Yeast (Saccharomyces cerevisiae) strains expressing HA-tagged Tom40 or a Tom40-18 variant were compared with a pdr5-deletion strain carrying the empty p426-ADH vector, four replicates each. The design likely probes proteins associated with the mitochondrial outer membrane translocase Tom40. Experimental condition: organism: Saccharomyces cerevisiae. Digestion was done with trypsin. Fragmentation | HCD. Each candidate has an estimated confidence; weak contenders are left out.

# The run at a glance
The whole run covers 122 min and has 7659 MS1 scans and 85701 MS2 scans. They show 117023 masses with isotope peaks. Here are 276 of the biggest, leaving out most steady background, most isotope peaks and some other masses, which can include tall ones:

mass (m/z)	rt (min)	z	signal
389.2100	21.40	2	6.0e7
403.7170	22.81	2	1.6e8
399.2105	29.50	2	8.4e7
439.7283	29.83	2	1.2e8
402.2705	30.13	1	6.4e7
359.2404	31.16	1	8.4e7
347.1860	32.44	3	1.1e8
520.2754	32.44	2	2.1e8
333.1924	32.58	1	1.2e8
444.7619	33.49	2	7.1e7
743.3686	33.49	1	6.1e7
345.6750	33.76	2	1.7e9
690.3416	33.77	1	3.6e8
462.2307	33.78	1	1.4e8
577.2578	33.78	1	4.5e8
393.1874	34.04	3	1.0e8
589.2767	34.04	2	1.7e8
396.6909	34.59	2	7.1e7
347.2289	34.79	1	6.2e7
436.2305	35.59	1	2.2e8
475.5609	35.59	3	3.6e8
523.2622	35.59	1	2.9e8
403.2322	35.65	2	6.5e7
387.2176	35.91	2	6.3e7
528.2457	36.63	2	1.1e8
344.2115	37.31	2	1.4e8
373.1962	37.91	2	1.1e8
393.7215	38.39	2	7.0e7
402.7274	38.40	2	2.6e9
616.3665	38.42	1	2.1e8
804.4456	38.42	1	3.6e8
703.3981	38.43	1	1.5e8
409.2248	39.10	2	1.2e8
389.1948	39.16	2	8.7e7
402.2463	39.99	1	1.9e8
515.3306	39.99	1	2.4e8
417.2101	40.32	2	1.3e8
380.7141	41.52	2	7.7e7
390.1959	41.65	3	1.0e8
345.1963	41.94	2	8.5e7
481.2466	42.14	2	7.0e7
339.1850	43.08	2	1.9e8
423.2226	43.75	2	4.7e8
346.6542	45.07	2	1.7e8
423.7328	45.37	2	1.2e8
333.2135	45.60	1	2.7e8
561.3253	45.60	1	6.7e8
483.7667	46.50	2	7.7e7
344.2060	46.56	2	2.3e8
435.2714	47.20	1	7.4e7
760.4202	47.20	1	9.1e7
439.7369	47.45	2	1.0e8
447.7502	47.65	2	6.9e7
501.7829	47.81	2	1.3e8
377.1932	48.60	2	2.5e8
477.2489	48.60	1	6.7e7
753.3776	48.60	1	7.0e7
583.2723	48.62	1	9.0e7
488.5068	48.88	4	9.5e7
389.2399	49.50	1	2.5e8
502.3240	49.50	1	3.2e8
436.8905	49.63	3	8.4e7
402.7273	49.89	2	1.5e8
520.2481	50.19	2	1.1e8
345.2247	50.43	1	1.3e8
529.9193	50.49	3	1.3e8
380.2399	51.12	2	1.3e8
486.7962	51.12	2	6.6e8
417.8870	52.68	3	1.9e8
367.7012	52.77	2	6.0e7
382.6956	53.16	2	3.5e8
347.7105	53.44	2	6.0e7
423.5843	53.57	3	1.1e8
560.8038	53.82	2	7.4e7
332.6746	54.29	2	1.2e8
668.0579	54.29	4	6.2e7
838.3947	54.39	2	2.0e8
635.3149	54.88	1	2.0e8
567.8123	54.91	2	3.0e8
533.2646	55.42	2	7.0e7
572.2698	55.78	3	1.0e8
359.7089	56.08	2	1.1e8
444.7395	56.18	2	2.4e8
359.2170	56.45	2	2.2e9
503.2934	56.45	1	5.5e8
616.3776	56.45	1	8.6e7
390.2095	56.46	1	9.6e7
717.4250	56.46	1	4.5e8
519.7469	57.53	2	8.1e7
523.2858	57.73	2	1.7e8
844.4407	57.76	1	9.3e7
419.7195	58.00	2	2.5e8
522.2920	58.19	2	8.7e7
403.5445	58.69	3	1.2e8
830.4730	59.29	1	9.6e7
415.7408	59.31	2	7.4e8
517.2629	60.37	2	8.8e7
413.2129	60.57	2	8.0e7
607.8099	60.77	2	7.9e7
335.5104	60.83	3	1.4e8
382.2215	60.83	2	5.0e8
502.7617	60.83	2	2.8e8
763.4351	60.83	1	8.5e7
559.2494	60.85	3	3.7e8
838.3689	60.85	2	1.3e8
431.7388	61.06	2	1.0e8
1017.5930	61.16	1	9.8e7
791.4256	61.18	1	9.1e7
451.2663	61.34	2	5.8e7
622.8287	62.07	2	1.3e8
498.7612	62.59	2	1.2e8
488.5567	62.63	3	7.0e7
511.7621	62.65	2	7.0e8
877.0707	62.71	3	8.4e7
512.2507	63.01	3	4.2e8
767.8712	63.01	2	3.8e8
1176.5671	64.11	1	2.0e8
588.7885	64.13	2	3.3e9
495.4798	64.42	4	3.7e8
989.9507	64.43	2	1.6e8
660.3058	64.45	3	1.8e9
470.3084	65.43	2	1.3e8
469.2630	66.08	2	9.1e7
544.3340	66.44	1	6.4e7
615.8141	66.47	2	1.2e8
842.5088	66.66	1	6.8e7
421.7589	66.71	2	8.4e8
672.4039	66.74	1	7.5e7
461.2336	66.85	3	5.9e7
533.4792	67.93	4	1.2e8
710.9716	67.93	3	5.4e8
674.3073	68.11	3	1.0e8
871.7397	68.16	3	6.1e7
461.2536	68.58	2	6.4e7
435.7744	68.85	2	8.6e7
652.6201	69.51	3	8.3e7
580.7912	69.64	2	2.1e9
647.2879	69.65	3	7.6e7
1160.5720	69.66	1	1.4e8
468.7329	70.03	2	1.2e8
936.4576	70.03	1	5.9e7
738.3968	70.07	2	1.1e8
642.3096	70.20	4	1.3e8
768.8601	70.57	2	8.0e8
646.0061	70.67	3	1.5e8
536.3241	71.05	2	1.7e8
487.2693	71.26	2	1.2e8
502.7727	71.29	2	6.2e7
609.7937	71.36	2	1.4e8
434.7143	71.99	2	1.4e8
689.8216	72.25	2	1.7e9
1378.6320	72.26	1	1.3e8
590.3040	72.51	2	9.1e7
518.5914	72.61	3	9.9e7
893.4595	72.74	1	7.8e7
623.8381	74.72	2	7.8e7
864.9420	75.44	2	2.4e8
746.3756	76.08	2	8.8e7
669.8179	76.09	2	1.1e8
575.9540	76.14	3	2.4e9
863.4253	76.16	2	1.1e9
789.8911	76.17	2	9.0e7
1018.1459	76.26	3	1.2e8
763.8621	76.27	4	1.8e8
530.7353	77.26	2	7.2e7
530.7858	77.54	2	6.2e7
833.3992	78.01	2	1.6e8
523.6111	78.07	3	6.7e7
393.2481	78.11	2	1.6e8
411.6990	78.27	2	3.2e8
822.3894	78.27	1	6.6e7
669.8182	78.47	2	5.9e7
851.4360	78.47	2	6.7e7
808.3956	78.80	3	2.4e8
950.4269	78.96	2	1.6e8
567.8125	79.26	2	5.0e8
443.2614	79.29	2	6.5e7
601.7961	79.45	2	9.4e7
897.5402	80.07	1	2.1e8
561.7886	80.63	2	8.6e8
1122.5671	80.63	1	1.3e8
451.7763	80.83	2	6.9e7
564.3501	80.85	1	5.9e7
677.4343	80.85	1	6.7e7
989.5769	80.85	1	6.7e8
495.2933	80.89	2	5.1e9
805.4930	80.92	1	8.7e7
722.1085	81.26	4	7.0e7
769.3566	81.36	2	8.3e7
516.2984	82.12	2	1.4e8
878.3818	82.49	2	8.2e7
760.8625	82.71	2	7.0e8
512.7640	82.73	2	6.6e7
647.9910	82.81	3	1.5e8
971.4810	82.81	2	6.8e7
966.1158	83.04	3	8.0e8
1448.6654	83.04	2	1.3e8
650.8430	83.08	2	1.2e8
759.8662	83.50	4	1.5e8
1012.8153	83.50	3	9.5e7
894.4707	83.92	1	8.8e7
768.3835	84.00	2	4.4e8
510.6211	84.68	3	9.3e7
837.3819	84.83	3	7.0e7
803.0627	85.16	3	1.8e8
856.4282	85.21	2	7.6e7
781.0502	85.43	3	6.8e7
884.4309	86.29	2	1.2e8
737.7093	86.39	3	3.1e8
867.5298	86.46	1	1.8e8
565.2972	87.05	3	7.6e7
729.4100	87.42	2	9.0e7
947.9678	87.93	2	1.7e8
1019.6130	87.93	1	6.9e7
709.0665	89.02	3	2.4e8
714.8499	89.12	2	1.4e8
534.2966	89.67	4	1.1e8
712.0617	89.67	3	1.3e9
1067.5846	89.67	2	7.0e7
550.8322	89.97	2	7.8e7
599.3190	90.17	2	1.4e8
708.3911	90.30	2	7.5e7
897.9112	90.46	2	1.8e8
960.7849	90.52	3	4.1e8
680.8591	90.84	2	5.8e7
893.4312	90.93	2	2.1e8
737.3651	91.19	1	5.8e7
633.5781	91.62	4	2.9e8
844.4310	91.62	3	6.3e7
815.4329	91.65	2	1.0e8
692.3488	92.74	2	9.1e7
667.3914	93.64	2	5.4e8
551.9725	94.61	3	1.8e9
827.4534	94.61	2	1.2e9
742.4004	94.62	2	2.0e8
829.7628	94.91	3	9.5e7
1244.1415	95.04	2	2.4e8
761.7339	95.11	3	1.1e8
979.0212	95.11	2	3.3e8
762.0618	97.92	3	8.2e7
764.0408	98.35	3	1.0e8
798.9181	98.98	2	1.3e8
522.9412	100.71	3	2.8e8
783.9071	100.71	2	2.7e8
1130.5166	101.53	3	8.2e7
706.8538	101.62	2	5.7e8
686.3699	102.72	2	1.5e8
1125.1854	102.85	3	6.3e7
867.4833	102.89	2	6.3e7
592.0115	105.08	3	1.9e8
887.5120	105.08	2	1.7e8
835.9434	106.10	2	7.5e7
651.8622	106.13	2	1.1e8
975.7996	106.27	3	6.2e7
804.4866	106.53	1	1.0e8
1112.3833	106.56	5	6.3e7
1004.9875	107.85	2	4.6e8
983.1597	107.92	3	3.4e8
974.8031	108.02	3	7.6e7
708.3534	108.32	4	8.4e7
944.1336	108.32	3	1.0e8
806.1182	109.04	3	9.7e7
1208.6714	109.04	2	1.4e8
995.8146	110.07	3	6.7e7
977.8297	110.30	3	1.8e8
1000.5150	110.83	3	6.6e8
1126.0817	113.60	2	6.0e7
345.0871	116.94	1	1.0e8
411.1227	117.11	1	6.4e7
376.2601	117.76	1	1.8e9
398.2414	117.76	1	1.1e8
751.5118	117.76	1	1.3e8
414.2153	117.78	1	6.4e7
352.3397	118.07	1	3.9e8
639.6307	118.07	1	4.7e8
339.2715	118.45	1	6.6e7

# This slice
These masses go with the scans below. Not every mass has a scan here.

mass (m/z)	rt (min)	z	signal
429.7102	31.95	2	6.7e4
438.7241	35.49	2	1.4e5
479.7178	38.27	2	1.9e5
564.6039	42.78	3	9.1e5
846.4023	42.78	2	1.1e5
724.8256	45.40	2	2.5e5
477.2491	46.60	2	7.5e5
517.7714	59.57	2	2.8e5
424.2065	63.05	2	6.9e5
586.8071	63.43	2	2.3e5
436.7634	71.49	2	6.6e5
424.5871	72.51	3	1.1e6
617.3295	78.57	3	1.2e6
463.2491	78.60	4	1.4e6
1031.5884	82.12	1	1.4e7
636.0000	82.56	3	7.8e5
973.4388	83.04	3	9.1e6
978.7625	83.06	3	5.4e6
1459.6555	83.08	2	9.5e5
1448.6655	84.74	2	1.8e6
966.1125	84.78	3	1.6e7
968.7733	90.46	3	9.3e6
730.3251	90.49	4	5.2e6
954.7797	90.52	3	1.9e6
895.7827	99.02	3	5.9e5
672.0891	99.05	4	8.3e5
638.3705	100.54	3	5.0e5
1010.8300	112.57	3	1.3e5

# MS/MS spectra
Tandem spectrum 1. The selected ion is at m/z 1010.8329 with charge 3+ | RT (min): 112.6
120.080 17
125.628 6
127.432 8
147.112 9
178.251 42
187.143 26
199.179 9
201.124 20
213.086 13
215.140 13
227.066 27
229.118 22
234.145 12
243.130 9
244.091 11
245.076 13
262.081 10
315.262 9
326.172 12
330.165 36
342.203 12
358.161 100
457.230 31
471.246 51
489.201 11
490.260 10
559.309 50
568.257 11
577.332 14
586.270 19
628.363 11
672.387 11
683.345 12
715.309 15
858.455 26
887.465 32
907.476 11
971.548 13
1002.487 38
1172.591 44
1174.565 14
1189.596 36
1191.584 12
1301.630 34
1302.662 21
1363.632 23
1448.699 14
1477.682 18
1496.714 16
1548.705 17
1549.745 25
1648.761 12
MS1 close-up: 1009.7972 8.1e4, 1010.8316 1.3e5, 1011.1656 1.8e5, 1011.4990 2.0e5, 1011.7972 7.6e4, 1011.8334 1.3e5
Top candidate: [+42.0106]-SDILDEIVIEDVVANC[+71.0371]PQEFLQYHK (prob. 0.90)
Identified fragments:
120.08  Imm-F
147.11  y1
227.07  b2-18
245.08  b2
330.17  a3
342.20  internal DIL
358.16  b3
457.23  internal DILD
471.25  b4
568.26  b5-18
586.27  b5
715.31  b6
1172.59  y9-17
1189.60  y9
1363.63  y10
1477.68  y11
1548.71  y12

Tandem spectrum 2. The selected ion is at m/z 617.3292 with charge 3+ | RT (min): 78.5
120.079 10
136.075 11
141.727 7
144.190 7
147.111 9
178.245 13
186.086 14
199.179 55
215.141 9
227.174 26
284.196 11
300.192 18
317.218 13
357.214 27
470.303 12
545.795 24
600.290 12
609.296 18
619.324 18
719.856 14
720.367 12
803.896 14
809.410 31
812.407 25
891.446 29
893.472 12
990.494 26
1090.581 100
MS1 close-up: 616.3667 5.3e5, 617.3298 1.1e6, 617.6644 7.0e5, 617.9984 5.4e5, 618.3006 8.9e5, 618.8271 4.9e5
Top candidate: LLNASNFPAITVHGHMK (prob. 0.90)
Identified fragments:
120.08  Imm-F
147.11  y1
186.09  internal NA
199.18  a2
227.17  b2
545.80  y10(2+)
609.30  y5
619.32  y11(2+)
719.86  y13(2+)
803.90  y15-17(2+)
809.41  y7
812.41  y15(2+)
1090.58  y10

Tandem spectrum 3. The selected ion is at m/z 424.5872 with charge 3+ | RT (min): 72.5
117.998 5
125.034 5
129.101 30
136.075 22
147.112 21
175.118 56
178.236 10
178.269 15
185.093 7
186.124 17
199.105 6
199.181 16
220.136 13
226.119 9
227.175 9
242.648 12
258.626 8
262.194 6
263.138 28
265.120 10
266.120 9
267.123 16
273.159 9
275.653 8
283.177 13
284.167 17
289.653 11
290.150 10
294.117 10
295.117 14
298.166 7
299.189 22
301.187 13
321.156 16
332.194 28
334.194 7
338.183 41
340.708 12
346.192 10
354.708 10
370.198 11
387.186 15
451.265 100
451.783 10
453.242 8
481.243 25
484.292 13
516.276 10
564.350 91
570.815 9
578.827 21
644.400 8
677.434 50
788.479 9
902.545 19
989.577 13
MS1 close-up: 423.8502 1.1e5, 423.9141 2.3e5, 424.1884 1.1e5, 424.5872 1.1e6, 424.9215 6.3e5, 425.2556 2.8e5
Top candidate: PGKSPQLLIYR (prob. 0.99)
Identified fragments:
136.08  Imm-Y
175.12  y1
185.09  internal SP
186.12  internal GK
199.18  internal LL-28
226.12  internal PQ
227.18  internal LL
283.18  b3
289.65  b6-17(2+)
298.17  b6(2+)
321.16  y2-17
338.18  y2
346.19  b7-17(2+)
354.71  b7(2+)
451.27  y3
564.35  y4
677.43  y5
902.55  y7
989.58  y8

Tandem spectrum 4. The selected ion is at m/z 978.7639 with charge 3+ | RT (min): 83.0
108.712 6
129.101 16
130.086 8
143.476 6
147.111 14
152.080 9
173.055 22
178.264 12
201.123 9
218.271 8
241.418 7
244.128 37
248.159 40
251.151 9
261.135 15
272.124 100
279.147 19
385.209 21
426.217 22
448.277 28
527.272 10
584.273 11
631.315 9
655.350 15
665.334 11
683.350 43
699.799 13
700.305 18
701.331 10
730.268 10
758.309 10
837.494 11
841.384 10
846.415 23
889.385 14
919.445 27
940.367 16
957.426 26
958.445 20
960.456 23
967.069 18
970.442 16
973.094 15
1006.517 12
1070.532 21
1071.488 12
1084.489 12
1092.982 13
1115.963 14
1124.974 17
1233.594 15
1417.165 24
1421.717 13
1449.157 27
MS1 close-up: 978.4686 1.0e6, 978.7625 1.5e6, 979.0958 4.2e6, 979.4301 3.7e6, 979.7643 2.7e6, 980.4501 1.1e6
Top candidate: DGVLDSVTDQDSKDSTYSM(+15.99)SSTLSLTK with a potassium ion in place of a proton (+37.956 Da) (unlocalised) (prob. 0.40)
Identified fragments:
129.10  y1-18
130.09  y1-17
147.11  y1
173.06  b2
244.13  a3
248.16  y2
272.12  b3
385.21  b4
448.28  y4
699.80  b13(2+)
700.31  b13(2+)+i
940.37  b9
957.43  p-64(3+)
973.09  p-17(3+)
1070.53  y10
1092.98  y20-64(2+)
1115.96  y20-18(2+)
1124.97  y20(2+)
1233.59  y11

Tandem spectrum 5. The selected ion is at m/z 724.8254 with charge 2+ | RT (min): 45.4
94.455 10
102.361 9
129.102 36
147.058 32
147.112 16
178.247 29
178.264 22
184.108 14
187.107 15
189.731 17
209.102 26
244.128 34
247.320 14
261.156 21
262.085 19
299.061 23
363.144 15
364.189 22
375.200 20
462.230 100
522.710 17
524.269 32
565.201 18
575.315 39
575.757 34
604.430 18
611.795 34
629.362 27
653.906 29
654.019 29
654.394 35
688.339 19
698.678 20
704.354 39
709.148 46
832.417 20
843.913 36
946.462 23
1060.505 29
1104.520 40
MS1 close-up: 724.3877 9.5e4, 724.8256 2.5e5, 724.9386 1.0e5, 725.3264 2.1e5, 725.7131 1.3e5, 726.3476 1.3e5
Top candidate: VDC[+71.0371]NNQELSNNK (prob. 0.90)
Identified fragments:
129.10  y1-18
147.11  y1
187.11  a2
244.13  y2-17
261.16  y2
375.20  y3
462.23  y4
575.32  y5
704.35  y6
832.42  y7
946.46  y8
1060.51  y9

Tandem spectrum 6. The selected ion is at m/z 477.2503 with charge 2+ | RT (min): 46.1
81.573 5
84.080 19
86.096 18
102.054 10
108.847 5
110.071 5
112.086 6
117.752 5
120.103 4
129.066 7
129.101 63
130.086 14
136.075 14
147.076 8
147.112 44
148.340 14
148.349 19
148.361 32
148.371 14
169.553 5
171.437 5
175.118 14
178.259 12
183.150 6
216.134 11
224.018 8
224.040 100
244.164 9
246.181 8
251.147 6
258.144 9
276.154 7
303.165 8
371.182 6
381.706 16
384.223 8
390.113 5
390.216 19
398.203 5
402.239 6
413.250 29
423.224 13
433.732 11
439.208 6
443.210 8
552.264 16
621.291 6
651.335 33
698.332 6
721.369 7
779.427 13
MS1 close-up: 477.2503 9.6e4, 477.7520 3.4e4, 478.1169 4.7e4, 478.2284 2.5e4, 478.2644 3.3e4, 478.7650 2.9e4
Top candidate: SSKVEFEK (prob. 0.99)
Identified fragments:
84.08  Imm-K-17
102.05  Imm-E
129.10  y1-18
130.09  y1-17
147.08  a2
147.11  y1
258.14  y2-18
276.15  y2
303.17  b3
381.71  y6-17(2+)
384.22  b4-18
390.22  y6(2+)
423.22  y3
433.73  y7(2+)
552.26  y4
651.34  y5
779.43  y6

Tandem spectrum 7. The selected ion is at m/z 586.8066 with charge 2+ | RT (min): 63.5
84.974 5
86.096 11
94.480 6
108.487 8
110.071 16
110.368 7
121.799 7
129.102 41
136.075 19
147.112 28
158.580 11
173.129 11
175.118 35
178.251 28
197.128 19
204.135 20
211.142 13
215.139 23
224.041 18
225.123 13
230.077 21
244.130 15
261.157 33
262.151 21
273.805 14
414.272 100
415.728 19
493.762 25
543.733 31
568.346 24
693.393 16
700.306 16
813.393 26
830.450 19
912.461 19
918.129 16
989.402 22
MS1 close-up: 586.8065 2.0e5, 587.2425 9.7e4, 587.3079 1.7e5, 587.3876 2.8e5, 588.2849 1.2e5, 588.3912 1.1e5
Top candidate: DNIHGYLVNK (prob. 0.99)
Identified fragments:
86.10  Imm-L/I
110.07  Imm-H
129.10  y1-18
136.08  Imm-Y
147.11  y1
230.08  b2
244.13  y2-17
261.16  y2
415.73  y7(2+)
693.39  y6
700.31  b6
813.39  b7
830.45  y7
912.46  b8

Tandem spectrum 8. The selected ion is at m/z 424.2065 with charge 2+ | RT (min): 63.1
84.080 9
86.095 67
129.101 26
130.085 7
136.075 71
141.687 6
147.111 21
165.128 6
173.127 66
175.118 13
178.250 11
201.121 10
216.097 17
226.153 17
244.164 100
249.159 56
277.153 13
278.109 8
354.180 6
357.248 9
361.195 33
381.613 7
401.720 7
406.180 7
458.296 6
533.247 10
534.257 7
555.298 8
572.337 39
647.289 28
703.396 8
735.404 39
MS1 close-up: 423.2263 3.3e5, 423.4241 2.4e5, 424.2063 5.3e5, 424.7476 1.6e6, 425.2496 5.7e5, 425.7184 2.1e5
Top candidate: SINGDWR (prob. 0.45)
Identified fragments:
86.10  Imm-L/I
173.13  a2
175.12  y1
201.12  b2
354.18  b4-18
361.20  y2
533.25  y4
647.29  y5

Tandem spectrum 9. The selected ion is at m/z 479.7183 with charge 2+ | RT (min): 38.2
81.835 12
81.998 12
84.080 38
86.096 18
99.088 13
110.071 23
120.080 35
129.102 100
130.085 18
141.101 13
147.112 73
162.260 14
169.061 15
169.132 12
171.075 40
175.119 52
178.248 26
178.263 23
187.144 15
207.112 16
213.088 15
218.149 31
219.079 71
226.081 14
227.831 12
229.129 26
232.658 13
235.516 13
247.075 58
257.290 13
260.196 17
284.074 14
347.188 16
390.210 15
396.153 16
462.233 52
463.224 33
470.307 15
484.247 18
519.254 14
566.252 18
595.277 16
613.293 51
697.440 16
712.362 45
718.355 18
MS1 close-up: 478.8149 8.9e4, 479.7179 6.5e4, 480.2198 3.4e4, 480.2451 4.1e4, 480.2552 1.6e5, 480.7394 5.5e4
Top candidate: DMVEHEAK (prob. 0.99)
Identified fragments:
84.08  Imm-K-17
110.07  Imm-H
129.10  y1-18
130.09  y1-17
147.11  y1
218.15  y2
219.08  a2
247.08  b2
347.19  y3
396.15  internal EHE
484.25  y4
595.28  y5-18
613.29  y5
712.36  y6

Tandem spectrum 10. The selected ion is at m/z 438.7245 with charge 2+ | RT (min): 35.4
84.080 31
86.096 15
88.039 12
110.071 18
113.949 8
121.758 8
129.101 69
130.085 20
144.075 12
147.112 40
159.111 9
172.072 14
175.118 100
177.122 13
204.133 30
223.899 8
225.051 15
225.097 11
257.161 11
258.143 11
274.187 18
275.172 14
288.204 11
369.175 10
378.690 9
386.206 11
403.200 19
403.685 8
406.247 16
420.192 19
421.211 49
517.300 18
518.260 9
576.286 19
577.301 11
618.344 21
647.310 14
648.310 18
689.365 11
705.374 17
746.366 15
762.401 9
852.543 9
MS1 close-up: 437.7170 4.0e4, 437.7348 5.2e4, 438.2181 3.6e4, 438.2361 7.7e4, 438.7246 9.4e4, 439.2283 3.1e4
Top candidate: NGSTLEQK (prob. 0.99)
Identified fragments:
84.08  Imm-K-17
86.10  Imm-L/I
129.10  y1-18
130.09  y1-17
144.08  a2
147.11  y1
172.07  b2
257.16  y2-18
258.14  y2-17
275.17  y2
386.21  y3-18
517.30  y4
618.34  y5
705.37  y6
762.40  y7

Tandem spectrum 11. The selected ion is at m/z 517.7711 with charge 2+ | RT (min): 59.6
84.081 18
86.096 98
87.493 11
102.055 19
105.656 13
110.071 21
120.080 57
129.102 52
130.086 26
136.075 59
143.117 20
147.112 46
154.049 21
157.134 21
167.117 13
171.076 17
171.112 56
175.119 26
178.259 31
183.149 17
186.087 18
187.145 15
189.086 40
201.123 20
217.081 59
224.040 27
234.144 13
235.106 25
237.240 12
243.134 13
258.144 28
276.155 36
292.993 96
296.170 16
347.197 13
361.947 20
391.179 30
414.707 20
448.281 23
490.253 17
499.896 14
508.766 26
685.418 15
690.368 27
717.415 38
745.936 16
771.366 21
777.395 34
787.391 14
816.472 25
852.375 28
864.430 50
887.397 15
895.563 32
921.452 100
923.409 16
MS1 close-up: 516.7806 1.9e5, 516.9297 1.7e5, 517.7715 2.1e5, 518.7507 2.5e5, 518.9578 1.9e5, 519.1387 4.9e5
Top candidate: LGSSSLVDEK (prob. 0.99)
Identified fragments:
84.08  Imm-K-17
86.10  Imm-L/I
102.06  Imm-E
129.10  y1-18
130.09  y1-17
143.12  a2
147.11  y1
171.11  b2
258.14  b3
276.16  y2
391.18  y3
490.25  y4
508.77  p-18(2+)
690.37  y6
777.40  y7
864.43  y8
921.45  y9

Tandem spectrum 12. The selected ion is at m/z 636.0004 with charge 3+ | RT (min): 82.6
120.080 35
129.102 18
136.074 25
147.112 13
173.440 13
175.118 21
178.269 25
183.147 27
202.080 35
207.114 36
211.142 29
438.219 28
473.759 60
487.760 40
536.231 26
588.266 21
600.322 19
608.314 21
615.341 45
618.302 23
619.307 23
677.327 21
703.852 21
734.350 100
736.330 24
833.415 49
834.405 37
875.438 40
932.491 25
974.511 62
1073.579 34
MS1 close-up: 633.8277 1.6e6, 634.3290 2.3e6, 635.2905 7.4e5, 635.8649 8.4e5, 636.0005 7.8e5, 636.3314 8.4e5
Top candidate: PLVGGHEGAGVVVGMGENVK (prob. 0.90)
Identified fragments:
129.10  y1-18
147.11  y1
183.15  a2
211.14  b2
438.22  b10(2+)
487.76  b11(2+)
615.34  b14(2+)
677.33  y6
734.35  y7
833.42  y8
875.44  b10
932.49  y9
974.51  b11
1073.58  b12

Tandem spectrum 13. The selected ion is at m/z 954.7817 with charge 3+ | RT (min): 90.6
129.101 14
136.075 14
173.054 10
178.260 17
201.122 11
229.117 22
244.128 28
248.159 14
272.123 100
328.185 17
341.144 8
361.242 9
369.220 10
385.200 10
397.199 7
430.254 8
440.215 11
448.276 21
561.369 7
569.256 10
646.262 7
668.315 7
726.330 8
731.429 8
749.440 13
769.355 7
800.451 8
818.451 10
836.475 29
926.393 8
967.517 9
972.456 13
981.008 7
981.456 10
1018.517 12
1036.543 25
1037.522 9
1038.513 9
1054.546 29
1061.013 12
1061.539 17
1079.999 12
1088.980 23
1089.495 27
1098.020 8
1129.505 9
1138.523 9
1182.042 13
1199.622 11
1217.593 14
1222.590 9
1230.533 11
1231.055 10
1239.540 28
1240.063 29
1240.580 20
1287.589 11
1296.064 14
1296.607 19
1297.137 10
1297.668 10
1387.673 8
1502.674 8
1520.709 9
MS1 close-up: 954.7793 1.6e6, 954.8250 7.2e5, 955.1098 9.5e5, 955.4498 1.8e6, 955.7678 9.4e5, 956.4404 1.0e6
Top candidate: DGVLDSVT(-18.01)DQDSKDSTYSMSSTLSLTK (prob. 0.15); alternatively DGVLDSVTDQDS(-18.01)KDSTYSMSSTLSLTK (prob. 0.15); alternatively DGVLDSVTDQDSKDST(-18.01)YSMSSTLSLTK (prob. 0.15); alternatively DGVLDSVTDQDSKDS(-18.01)TYSMSSTLSLTK (prob. 0.15)
The fragments leave the site open.
Identified fragments under the best match:
129.10  y1-18
136.08  Imm-Y
173.05  b2
201.12  internal LS
229.12  internal LD
244.13  a3
248.16  y2
272.12  b3
328.19  internal VLD
361.24  y3
385.20  b4
448.28  y4
561.37  y5
569.26  b6-18
668.32  b7-18
731.43  y7-18
749.44  y7
769.36  b8
818.45  y8-18
836.48  y8
967.52  y9
981.46  y18-17(2+)
1036.54  y10-18
1037.52  y10-17
1054.55  y10
1080.00  y20-18(2+)
1088.98  y20(2+)
1129.51  y21-18(2+)
1138.52  y21(2+)
1182.04  y22(2+)
1217.59  y11
1230.53  y23-18(2+)
1231.06  y23-17(2+)
1239.54  y23(2+)
1287.59  y24-17(2+)
1387.67  y13-18
1502.67  y14-18
1520.71  y14

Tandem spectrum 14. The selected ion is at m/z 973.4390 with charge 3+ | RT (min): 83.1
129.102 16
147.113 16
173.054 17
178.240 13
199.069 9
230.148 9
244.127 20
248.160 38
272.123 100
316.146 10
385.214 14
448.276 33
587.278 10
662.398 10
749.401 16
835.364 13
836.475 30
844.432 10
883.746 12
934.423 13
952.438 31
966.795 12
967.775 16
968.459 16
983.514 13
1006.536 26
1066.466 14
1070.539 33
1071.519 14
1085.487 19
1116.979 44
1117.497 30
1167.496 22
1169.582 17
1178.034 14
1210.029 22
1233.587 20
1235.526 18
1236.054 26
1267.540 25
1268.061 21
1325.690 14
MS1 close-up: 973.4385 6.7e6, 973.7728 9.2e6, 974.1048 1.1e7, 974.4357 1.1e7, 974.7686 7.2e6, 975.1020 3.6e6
Top candidate: DGVLDSVTDQDSKDSTYSM(+15.99)SSTLSLTK, carrying a sodium ion in place of a proton (+21.982 Da) at an undetermined site (prob. 0.90)
Identified fragments:
129.10  y1-18
147.11  y1
173.05  b2
230.15  y2-18
244.13  a3
248.16  y2
272.12  b3
385.21  b4
448.28  y4
587.28  b6
662.40  y6
836.48  y8
967.78  p-17(3+)
983.51  y9
1006.54  y10-64
1066.47  y19(2+)
1070.54  y10
1116.98  y20(2+)
1167.50  b11
1178.03  y22-64(2+)
1210.03  y22(2+)
1233.59  y11
1267.54  y23(2+)

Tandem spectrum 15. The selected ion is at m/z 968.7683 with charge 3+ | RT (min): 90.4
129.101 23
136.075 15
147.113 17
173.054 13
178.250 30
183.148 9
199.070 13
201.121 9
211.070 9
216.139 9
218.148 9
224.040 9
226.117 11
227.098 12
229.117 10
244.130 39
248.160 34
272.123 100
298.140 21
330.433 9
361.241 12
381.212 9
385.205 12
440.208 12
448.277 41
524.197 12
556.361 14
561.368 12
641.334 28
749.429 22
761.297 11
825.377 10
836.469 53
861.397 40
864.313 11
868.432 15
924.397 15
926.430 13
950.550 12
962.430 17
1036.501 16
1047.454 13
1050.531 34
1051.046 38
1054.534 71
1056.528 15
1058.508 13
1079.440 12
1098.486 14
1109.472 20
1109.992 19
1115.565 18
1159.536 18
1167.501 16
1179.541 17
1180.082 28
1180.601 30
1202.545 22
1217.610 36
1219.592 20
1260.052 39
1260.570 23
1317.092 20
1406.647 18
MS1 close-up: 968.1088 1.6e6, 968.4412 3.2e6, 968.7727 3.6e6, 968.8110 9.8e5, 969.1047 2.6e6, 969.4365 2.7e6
Compared with scan 14, the neutral mass is about 14.01 Da lighter. Shared peaks include that scan's b2, b3, b4, y1, y2, y4 and y8. Moved by the same mass, divided by the ion's charge: that scan's y20(2+) to 1109.99.
Top candidate: DGVLDSVTDQDSKDSTYSMSSTLSLTK plus an aluminium ion in place of three protons (+23.958 Da), site not determined (prob. 0.90)
Identified fragments:
129.10  y1-18
136.08  Imm-Y
147.11  y1
173.05  b2
229.12  internal LD
244.13  a3
248.16  y2
272.12  b3
361.24  y3
385.21  b4
448.28  y4
561.37  y5
749.43  y7
836.47  y8
868.43  y16(2+)
1054.53  y10
1109.99  y20(2+)
1159.54  y21(2+)
1217.61  y11
1260.57  y23(2+)
1317.09  y24(2+)

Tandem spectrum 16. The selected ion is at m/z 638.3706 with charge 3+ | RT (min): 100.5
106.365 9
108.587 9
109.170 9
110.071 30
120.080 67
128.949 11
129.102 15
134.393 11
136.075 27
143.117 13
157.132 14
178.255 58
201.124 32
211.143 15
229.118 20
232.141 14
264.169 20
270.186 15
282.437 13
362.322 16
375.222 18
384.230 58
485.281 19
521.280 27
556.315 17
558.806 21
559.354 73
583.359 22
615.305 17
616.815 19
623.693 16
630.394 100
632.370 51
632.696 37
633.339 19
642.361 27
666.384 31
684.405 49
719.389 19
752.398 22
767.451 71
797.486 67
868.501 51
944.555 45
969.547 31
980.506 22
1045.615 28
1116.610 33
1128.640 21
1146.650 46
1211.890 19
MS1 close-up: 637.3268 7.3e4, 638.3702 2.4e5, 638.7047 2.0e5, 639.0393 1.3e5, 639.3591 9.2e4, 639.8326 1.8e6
Top candidate: RIDVVTIFTTHATLLGR (prob. 0.99)
Identified fragments:
110.07  Imm-H
120.08  Imm-F
201.12  internal VT
229.12  internal ID
232.14  y2
375.22  y7-18(2+)
384.23  y7(2+)
485.28  y9(2+)
558.81  y10(2+)
559.35  y5
583.36  b5
630.39  y6
632.37  p-18(3+)
632.70  p-17(3+)
642.36  b11(2+)
666.38  b6-18
684.41  b6
719.39  b13-18(2+)
767.45  y7
797.49  b7
868.50  y8
944.56  b8
969.55  y9
1045.62  b9
1116.61  y10
1128.64  b10-18
1146.65  b10

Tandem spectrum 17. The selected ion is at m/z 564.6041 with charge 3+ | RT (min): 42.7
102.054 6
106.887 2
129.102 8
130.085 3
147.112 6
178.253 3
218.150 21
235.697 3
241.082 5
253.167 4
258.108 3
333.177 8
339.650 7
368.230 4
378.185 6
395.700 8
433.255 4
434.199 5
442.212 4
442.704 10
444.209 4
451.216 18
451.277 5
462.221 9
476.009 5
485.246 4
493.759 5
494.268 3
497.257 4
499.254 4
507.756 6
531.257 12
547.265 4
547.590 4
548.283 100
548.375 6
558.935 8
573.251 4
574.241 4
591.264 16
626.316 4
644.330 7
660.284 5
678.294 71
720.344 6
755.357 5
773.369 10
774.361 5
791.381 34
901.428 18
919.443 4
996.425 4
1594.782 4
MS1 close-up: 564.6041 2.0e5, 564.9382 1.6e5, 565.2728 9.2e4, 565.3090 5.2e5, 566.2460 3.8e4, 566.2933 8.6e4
Top candidate: KKEEEEQLSEEDAK (prob. 0.99)
Identified fragments:
102.05  Imm-E
129.10  b2(2+)
130.09  y1-17
147.11  y1
218.15  y2
258.11  internal EQ
333.18  y3
339.65  y6(2+)
368.23  b3-18
378.19  b6-18(2+)
442.21  b7-18(2+)
442.70  b7-17(2+)
444.21  y4-18
451.22  b7(2+)
462.22  y4
499.25  b8-17(2+)
507.76  b8(2+)
558.94  p-17(3+)
573.25  y5-18
574.24  y5-17
591.26  y5
626.32  b5-18
644.33  b5
660.28  y6-18
678.29  y6
755.36  b6-18
773.37  b6
774.36  y7-17
791.38  y7
901.43  b7
919.44  y8

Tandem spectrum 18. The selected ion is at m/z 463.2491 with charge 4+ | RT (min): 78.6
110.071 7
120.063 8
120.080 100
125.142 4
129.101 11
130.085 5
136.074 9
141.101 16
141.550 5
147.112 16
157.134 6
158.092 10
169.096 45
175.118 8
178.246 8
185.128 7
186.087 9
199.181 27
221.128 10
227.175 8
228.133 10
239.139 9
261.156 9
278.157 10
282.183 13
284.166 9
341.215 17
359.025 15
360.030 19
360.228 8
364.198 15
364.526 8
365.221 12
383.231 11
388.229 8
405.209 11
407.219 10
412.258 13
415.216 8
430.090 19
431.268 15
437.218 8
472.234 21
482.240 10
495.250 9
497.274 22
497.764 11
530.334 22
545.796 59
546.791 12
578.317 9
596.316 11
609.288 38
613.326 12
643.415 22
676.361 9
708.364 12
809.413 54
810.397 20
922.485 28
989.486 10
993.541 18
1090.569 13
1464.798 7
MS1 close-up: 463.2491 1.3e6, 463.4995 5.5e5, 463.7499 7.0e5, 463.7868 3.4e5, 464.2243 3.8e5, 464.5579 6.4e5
The same neutral mass as scan 2, in a different charge state and at about the same time. The peaks in common include scan 2's b2, y1, y5, y7, y10 and y10(2+).
Top candidate: LLNASNFPAITVHGHMK (prob. 0.99)
Identified fragments:
110.07  Imm-H
120.08  Imm-F
129.10  y1-18
130.09  y1-17
141.10  internal PA-28
147.11  y1
157.13  internal AI-28
158.09  internal NA-28
169.10  internal PA
185.13  internal AI
186.09  internal NA
199.18  a2
227.18  b2
228.13  internal LN
278.16  y2
282.18  internal PAI
341.22  b3
364.20  y10(3+)
383.23  internal PAIT
405.21  y7(2+)
412.26  b4
415.22  y3
472.23  y4
497.27  y9(2+)
545.80  y10(2+)
596.32  b6-17
609.29  y5
613.33  b6
676.36  y12(2+)
708.36  y6
809.41  y7
922.49  y8
993.54  y9
1090.57  y10

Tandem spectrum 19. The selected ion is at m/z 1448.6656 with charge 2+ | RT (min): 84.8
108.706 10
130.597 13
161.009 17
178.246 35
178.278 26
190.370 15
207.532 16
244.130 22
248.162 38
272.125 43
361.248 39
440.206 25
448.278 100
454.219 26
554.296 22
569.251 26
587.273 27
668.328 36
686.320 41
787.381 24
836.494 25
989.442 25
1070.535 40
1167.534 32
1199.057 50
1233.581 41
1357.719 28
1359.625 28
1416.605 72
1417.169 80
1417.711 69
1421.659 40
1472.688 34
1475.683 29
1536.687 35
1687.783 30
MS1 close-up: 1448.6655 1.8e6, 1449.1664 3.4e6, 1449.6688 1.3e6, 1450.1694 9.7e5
Relative to scan 14, the neutral mass is about 21.98 Da lighter. Shared peaks include scan 14's b3, b6, y2, y4, y10 and y11. Shifted by that mass, divided by the ion's charge: scan 14's y22(2+) to 1199.06.
Top candidate: DGVLDSVTDQDSKDSTYSM(+15.99)SSTLSLTK (prob. 0.90)
Identified fragments:
244.13  a3
248.16  y2
272.13  b3
361.25  y3
448.28  y4
569.25  b6-18
587.27  b6
668.33  b7-18
787.38  b8
989.44  y18-17(2+)
1070.54  y10
1199.06  y22(2+)
1233.58  y11
1421.66  y13
1536.69  y14

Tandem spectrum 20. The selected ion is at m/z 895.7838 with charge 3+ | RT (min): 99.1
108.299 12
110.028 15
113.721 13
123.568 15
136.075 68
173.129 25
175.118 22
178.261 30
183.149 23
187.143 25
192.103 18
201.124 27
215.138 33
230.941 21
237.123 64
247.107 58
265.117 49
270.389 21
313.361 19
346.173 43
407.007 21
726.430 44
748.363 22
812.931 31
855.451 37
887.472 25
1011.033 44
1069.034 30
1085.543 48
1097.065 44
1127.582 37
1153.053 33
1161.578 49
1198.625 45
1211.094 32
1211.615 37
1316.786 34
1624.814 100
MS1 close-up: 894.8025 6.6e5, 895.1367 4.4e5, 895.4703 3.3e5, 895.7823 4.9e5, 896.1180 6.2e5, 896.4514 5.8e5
Top candidate: YTVEGVQFHPESILTEEGHLMIR (prob. 0.90)
Identified fragments:
136.08  Imm-Y
173.13  internal TV-28
175.12  y1
187.14  internal LT-28
201.12  internal TV
215.14  internal LT
237.12  a2
247.11  b2-18
265.12  b2
346.17  b3-18
812.93  y14(2+)
855.45  y7
1085.54  y9
1097.07  y19(2+)
1153.05  y20-17(2+)
1161.58  y20(2+)
1198.63  y10
1211.09  y21(2+)
1624.81  y14

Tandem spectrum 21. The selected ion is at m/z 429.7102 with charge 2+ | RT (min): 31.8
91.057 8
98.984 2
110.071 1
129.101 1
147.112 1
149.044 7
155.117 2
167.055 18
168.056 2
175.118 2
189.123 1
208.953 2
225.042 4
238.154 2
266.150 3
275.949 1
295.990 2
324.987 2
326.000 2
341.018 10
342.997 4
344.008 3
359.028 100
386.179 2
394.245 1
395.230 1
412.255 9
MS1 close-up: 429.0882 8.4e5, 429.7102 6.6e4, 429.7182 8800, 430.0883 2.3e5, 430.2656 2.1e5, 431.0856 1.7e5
Top candidate: EASGVMHK (prob. 0.60)
Identified fragments:
110.07  Imm-H
129.10  y1-18
147.11  y1

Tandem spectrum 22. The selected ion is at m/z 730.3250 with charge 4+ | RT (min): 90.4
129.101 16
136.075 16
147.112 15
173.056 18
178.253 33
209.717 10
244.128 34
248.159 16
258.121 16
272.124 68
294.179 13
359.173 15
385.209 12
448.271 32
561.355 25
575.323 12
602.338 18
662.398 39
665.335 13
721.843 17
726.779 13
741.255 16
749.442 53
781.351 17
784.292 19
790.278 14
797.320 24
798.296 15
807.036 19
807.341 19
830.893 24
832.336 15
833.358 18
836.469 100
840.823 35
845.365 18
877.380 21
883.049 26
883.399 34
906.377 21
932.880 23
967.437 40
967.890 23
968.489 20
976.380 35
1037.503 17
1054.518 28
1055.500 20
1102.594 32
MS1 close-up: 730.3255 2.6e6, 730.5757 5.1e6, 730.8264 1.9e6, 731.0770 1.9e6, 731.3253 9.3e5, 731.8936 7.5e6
Top candidate: DGVLDSVTDQDSKDSTYSMSSTLSLTK with a calcium ion in place of two protons (+37.947 Da) (unlocalised) (prob. 0.40)
Identified fragments:
129.10  y1-18
136.08  Imm-Y
147.11  y1
173.06  b2
244.13  a3
248.16  y2
272.12  b3
385.21  b4
448.27  y4
561.36  y5
662.40  y6
749.44  y7
836.47  y8
845.37  y23(3+)
883.05  y24(3+)
932.88  b17(2+)
967.89  b18-17(2+)
976.38  b18(2+)
1037.50  y10-17

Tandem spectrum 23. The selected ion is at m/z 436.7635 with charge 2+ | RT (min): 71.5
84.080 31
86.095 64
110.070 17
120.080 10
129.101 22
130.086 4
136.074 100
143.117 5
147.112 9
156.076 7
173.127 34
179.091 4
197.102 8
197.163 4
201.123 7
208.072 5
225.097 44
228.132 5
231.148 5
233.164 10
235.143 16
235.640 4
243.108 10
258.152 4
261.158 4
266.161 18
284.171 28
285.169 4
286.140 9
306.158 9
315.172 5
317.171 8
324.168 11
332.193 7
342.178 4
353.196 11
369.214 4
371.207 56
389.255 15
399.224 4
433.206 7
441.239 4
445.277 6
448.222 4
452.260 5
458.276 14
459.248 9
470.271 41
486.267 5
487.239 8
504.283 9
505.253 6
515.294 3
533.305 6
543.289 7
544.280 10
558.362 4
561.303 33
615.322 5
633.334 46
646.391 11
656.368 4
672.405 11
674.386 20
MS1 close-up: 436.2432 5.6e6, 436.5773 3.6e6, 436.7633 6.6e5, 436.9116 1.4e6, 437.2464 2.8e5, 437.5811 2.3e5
Top candidate: SLNLINAK (prob. 0.99)
Identified fragments:
84.08  Imm-K-17
86.10  Imm-L/I
129.10  y1-18
130.09  y1-17
147.11  y1
173.13  a2
201.12  b2
332.19  y3
445.28  y4
558.36  y5
672.41  y6

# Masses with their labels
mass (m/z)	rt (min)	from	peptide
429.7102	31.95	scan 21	EASGVMHK (uncertain)
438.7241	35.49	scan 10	NGSTLEQK
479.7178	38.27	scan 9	DMVEHEAK
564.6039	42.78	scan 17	KKEEEEQLSEEDAK
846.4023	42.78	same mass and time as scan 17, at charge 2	KKEEEEQLSEEDAK
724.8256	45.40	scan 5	VDC[+71.0371]NNQELSNNK
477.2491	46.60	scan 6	SSKVEFEK
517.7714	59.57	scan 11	LGSSSLVDEK
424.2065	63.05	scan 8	SINGDWR (only a guess)
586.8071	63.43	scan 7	DNIHGYLVNK
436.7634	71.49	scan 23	SLNLINAK
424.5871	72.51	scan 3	PGKSPQLLIYR
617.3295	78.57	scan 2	LLNASNFPAITVHGHMK
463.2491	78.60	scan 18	LLNASNFPAITVHGHMK
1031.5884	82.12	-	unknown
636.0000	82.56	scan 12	PLVGGHEGAGVVVGMGENVK
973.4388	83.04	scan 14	DGVLDSVTDQDSKDSTYSM(+15.99)SSTLSLTK and a sodium ion in place of a proton (+21.982 Da), position not fixed by the fragments
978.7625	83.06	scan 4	DGVLDSVTDQDSKDSTYSM(+15.99)SSTLSLTK with a potassium ion in place of a proton (+37.956 Da); the site is not settled (only a guess)
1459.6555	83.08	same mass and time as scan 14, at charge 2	DGVLDSVTDQDSKDSTYSM(+15.99)SSTLSLTK, carrying a sodium ion in place of a proton (+21.982 Da) at an undetermined site
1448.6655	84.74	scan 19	DGVLDSVTDQDSKDSTYSM(+15.99)SSTLSLTK
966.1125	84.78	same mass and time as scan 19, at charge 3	DGVLDSVTDQDSKDSTYSM(+15.99)SSTLSLTK
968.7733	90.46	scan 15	DGVLDSVTDQDSKDSTYSMSSTLSLTK and an aluminium ion in place of three protons (+23.958 Da), position not fixed by the fragments
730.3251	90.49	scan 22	DGVLDSVTDQDSKDSTYSMSSTLSLTK, carrying a calcium ion in place of two protons (+37.947 Da) at an undetermined site (only a guess)
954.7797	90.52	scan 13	DGVLDSVT(-18.01)DQDSKDSTYSMSSTLSLTK (only a guess)
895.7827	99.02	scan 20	YTVEGVQFHPESILTEEGHLMIR
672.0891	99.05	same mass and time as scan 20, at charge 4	YTVEGVQFHPESILTEEGHLMIR
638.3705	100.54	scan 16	RIDVVTIFTTHATLLGR
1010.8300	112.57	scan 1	[+42.0106]-SDILDEIVIEDVVANC[+71.0371]PQEFLQYHK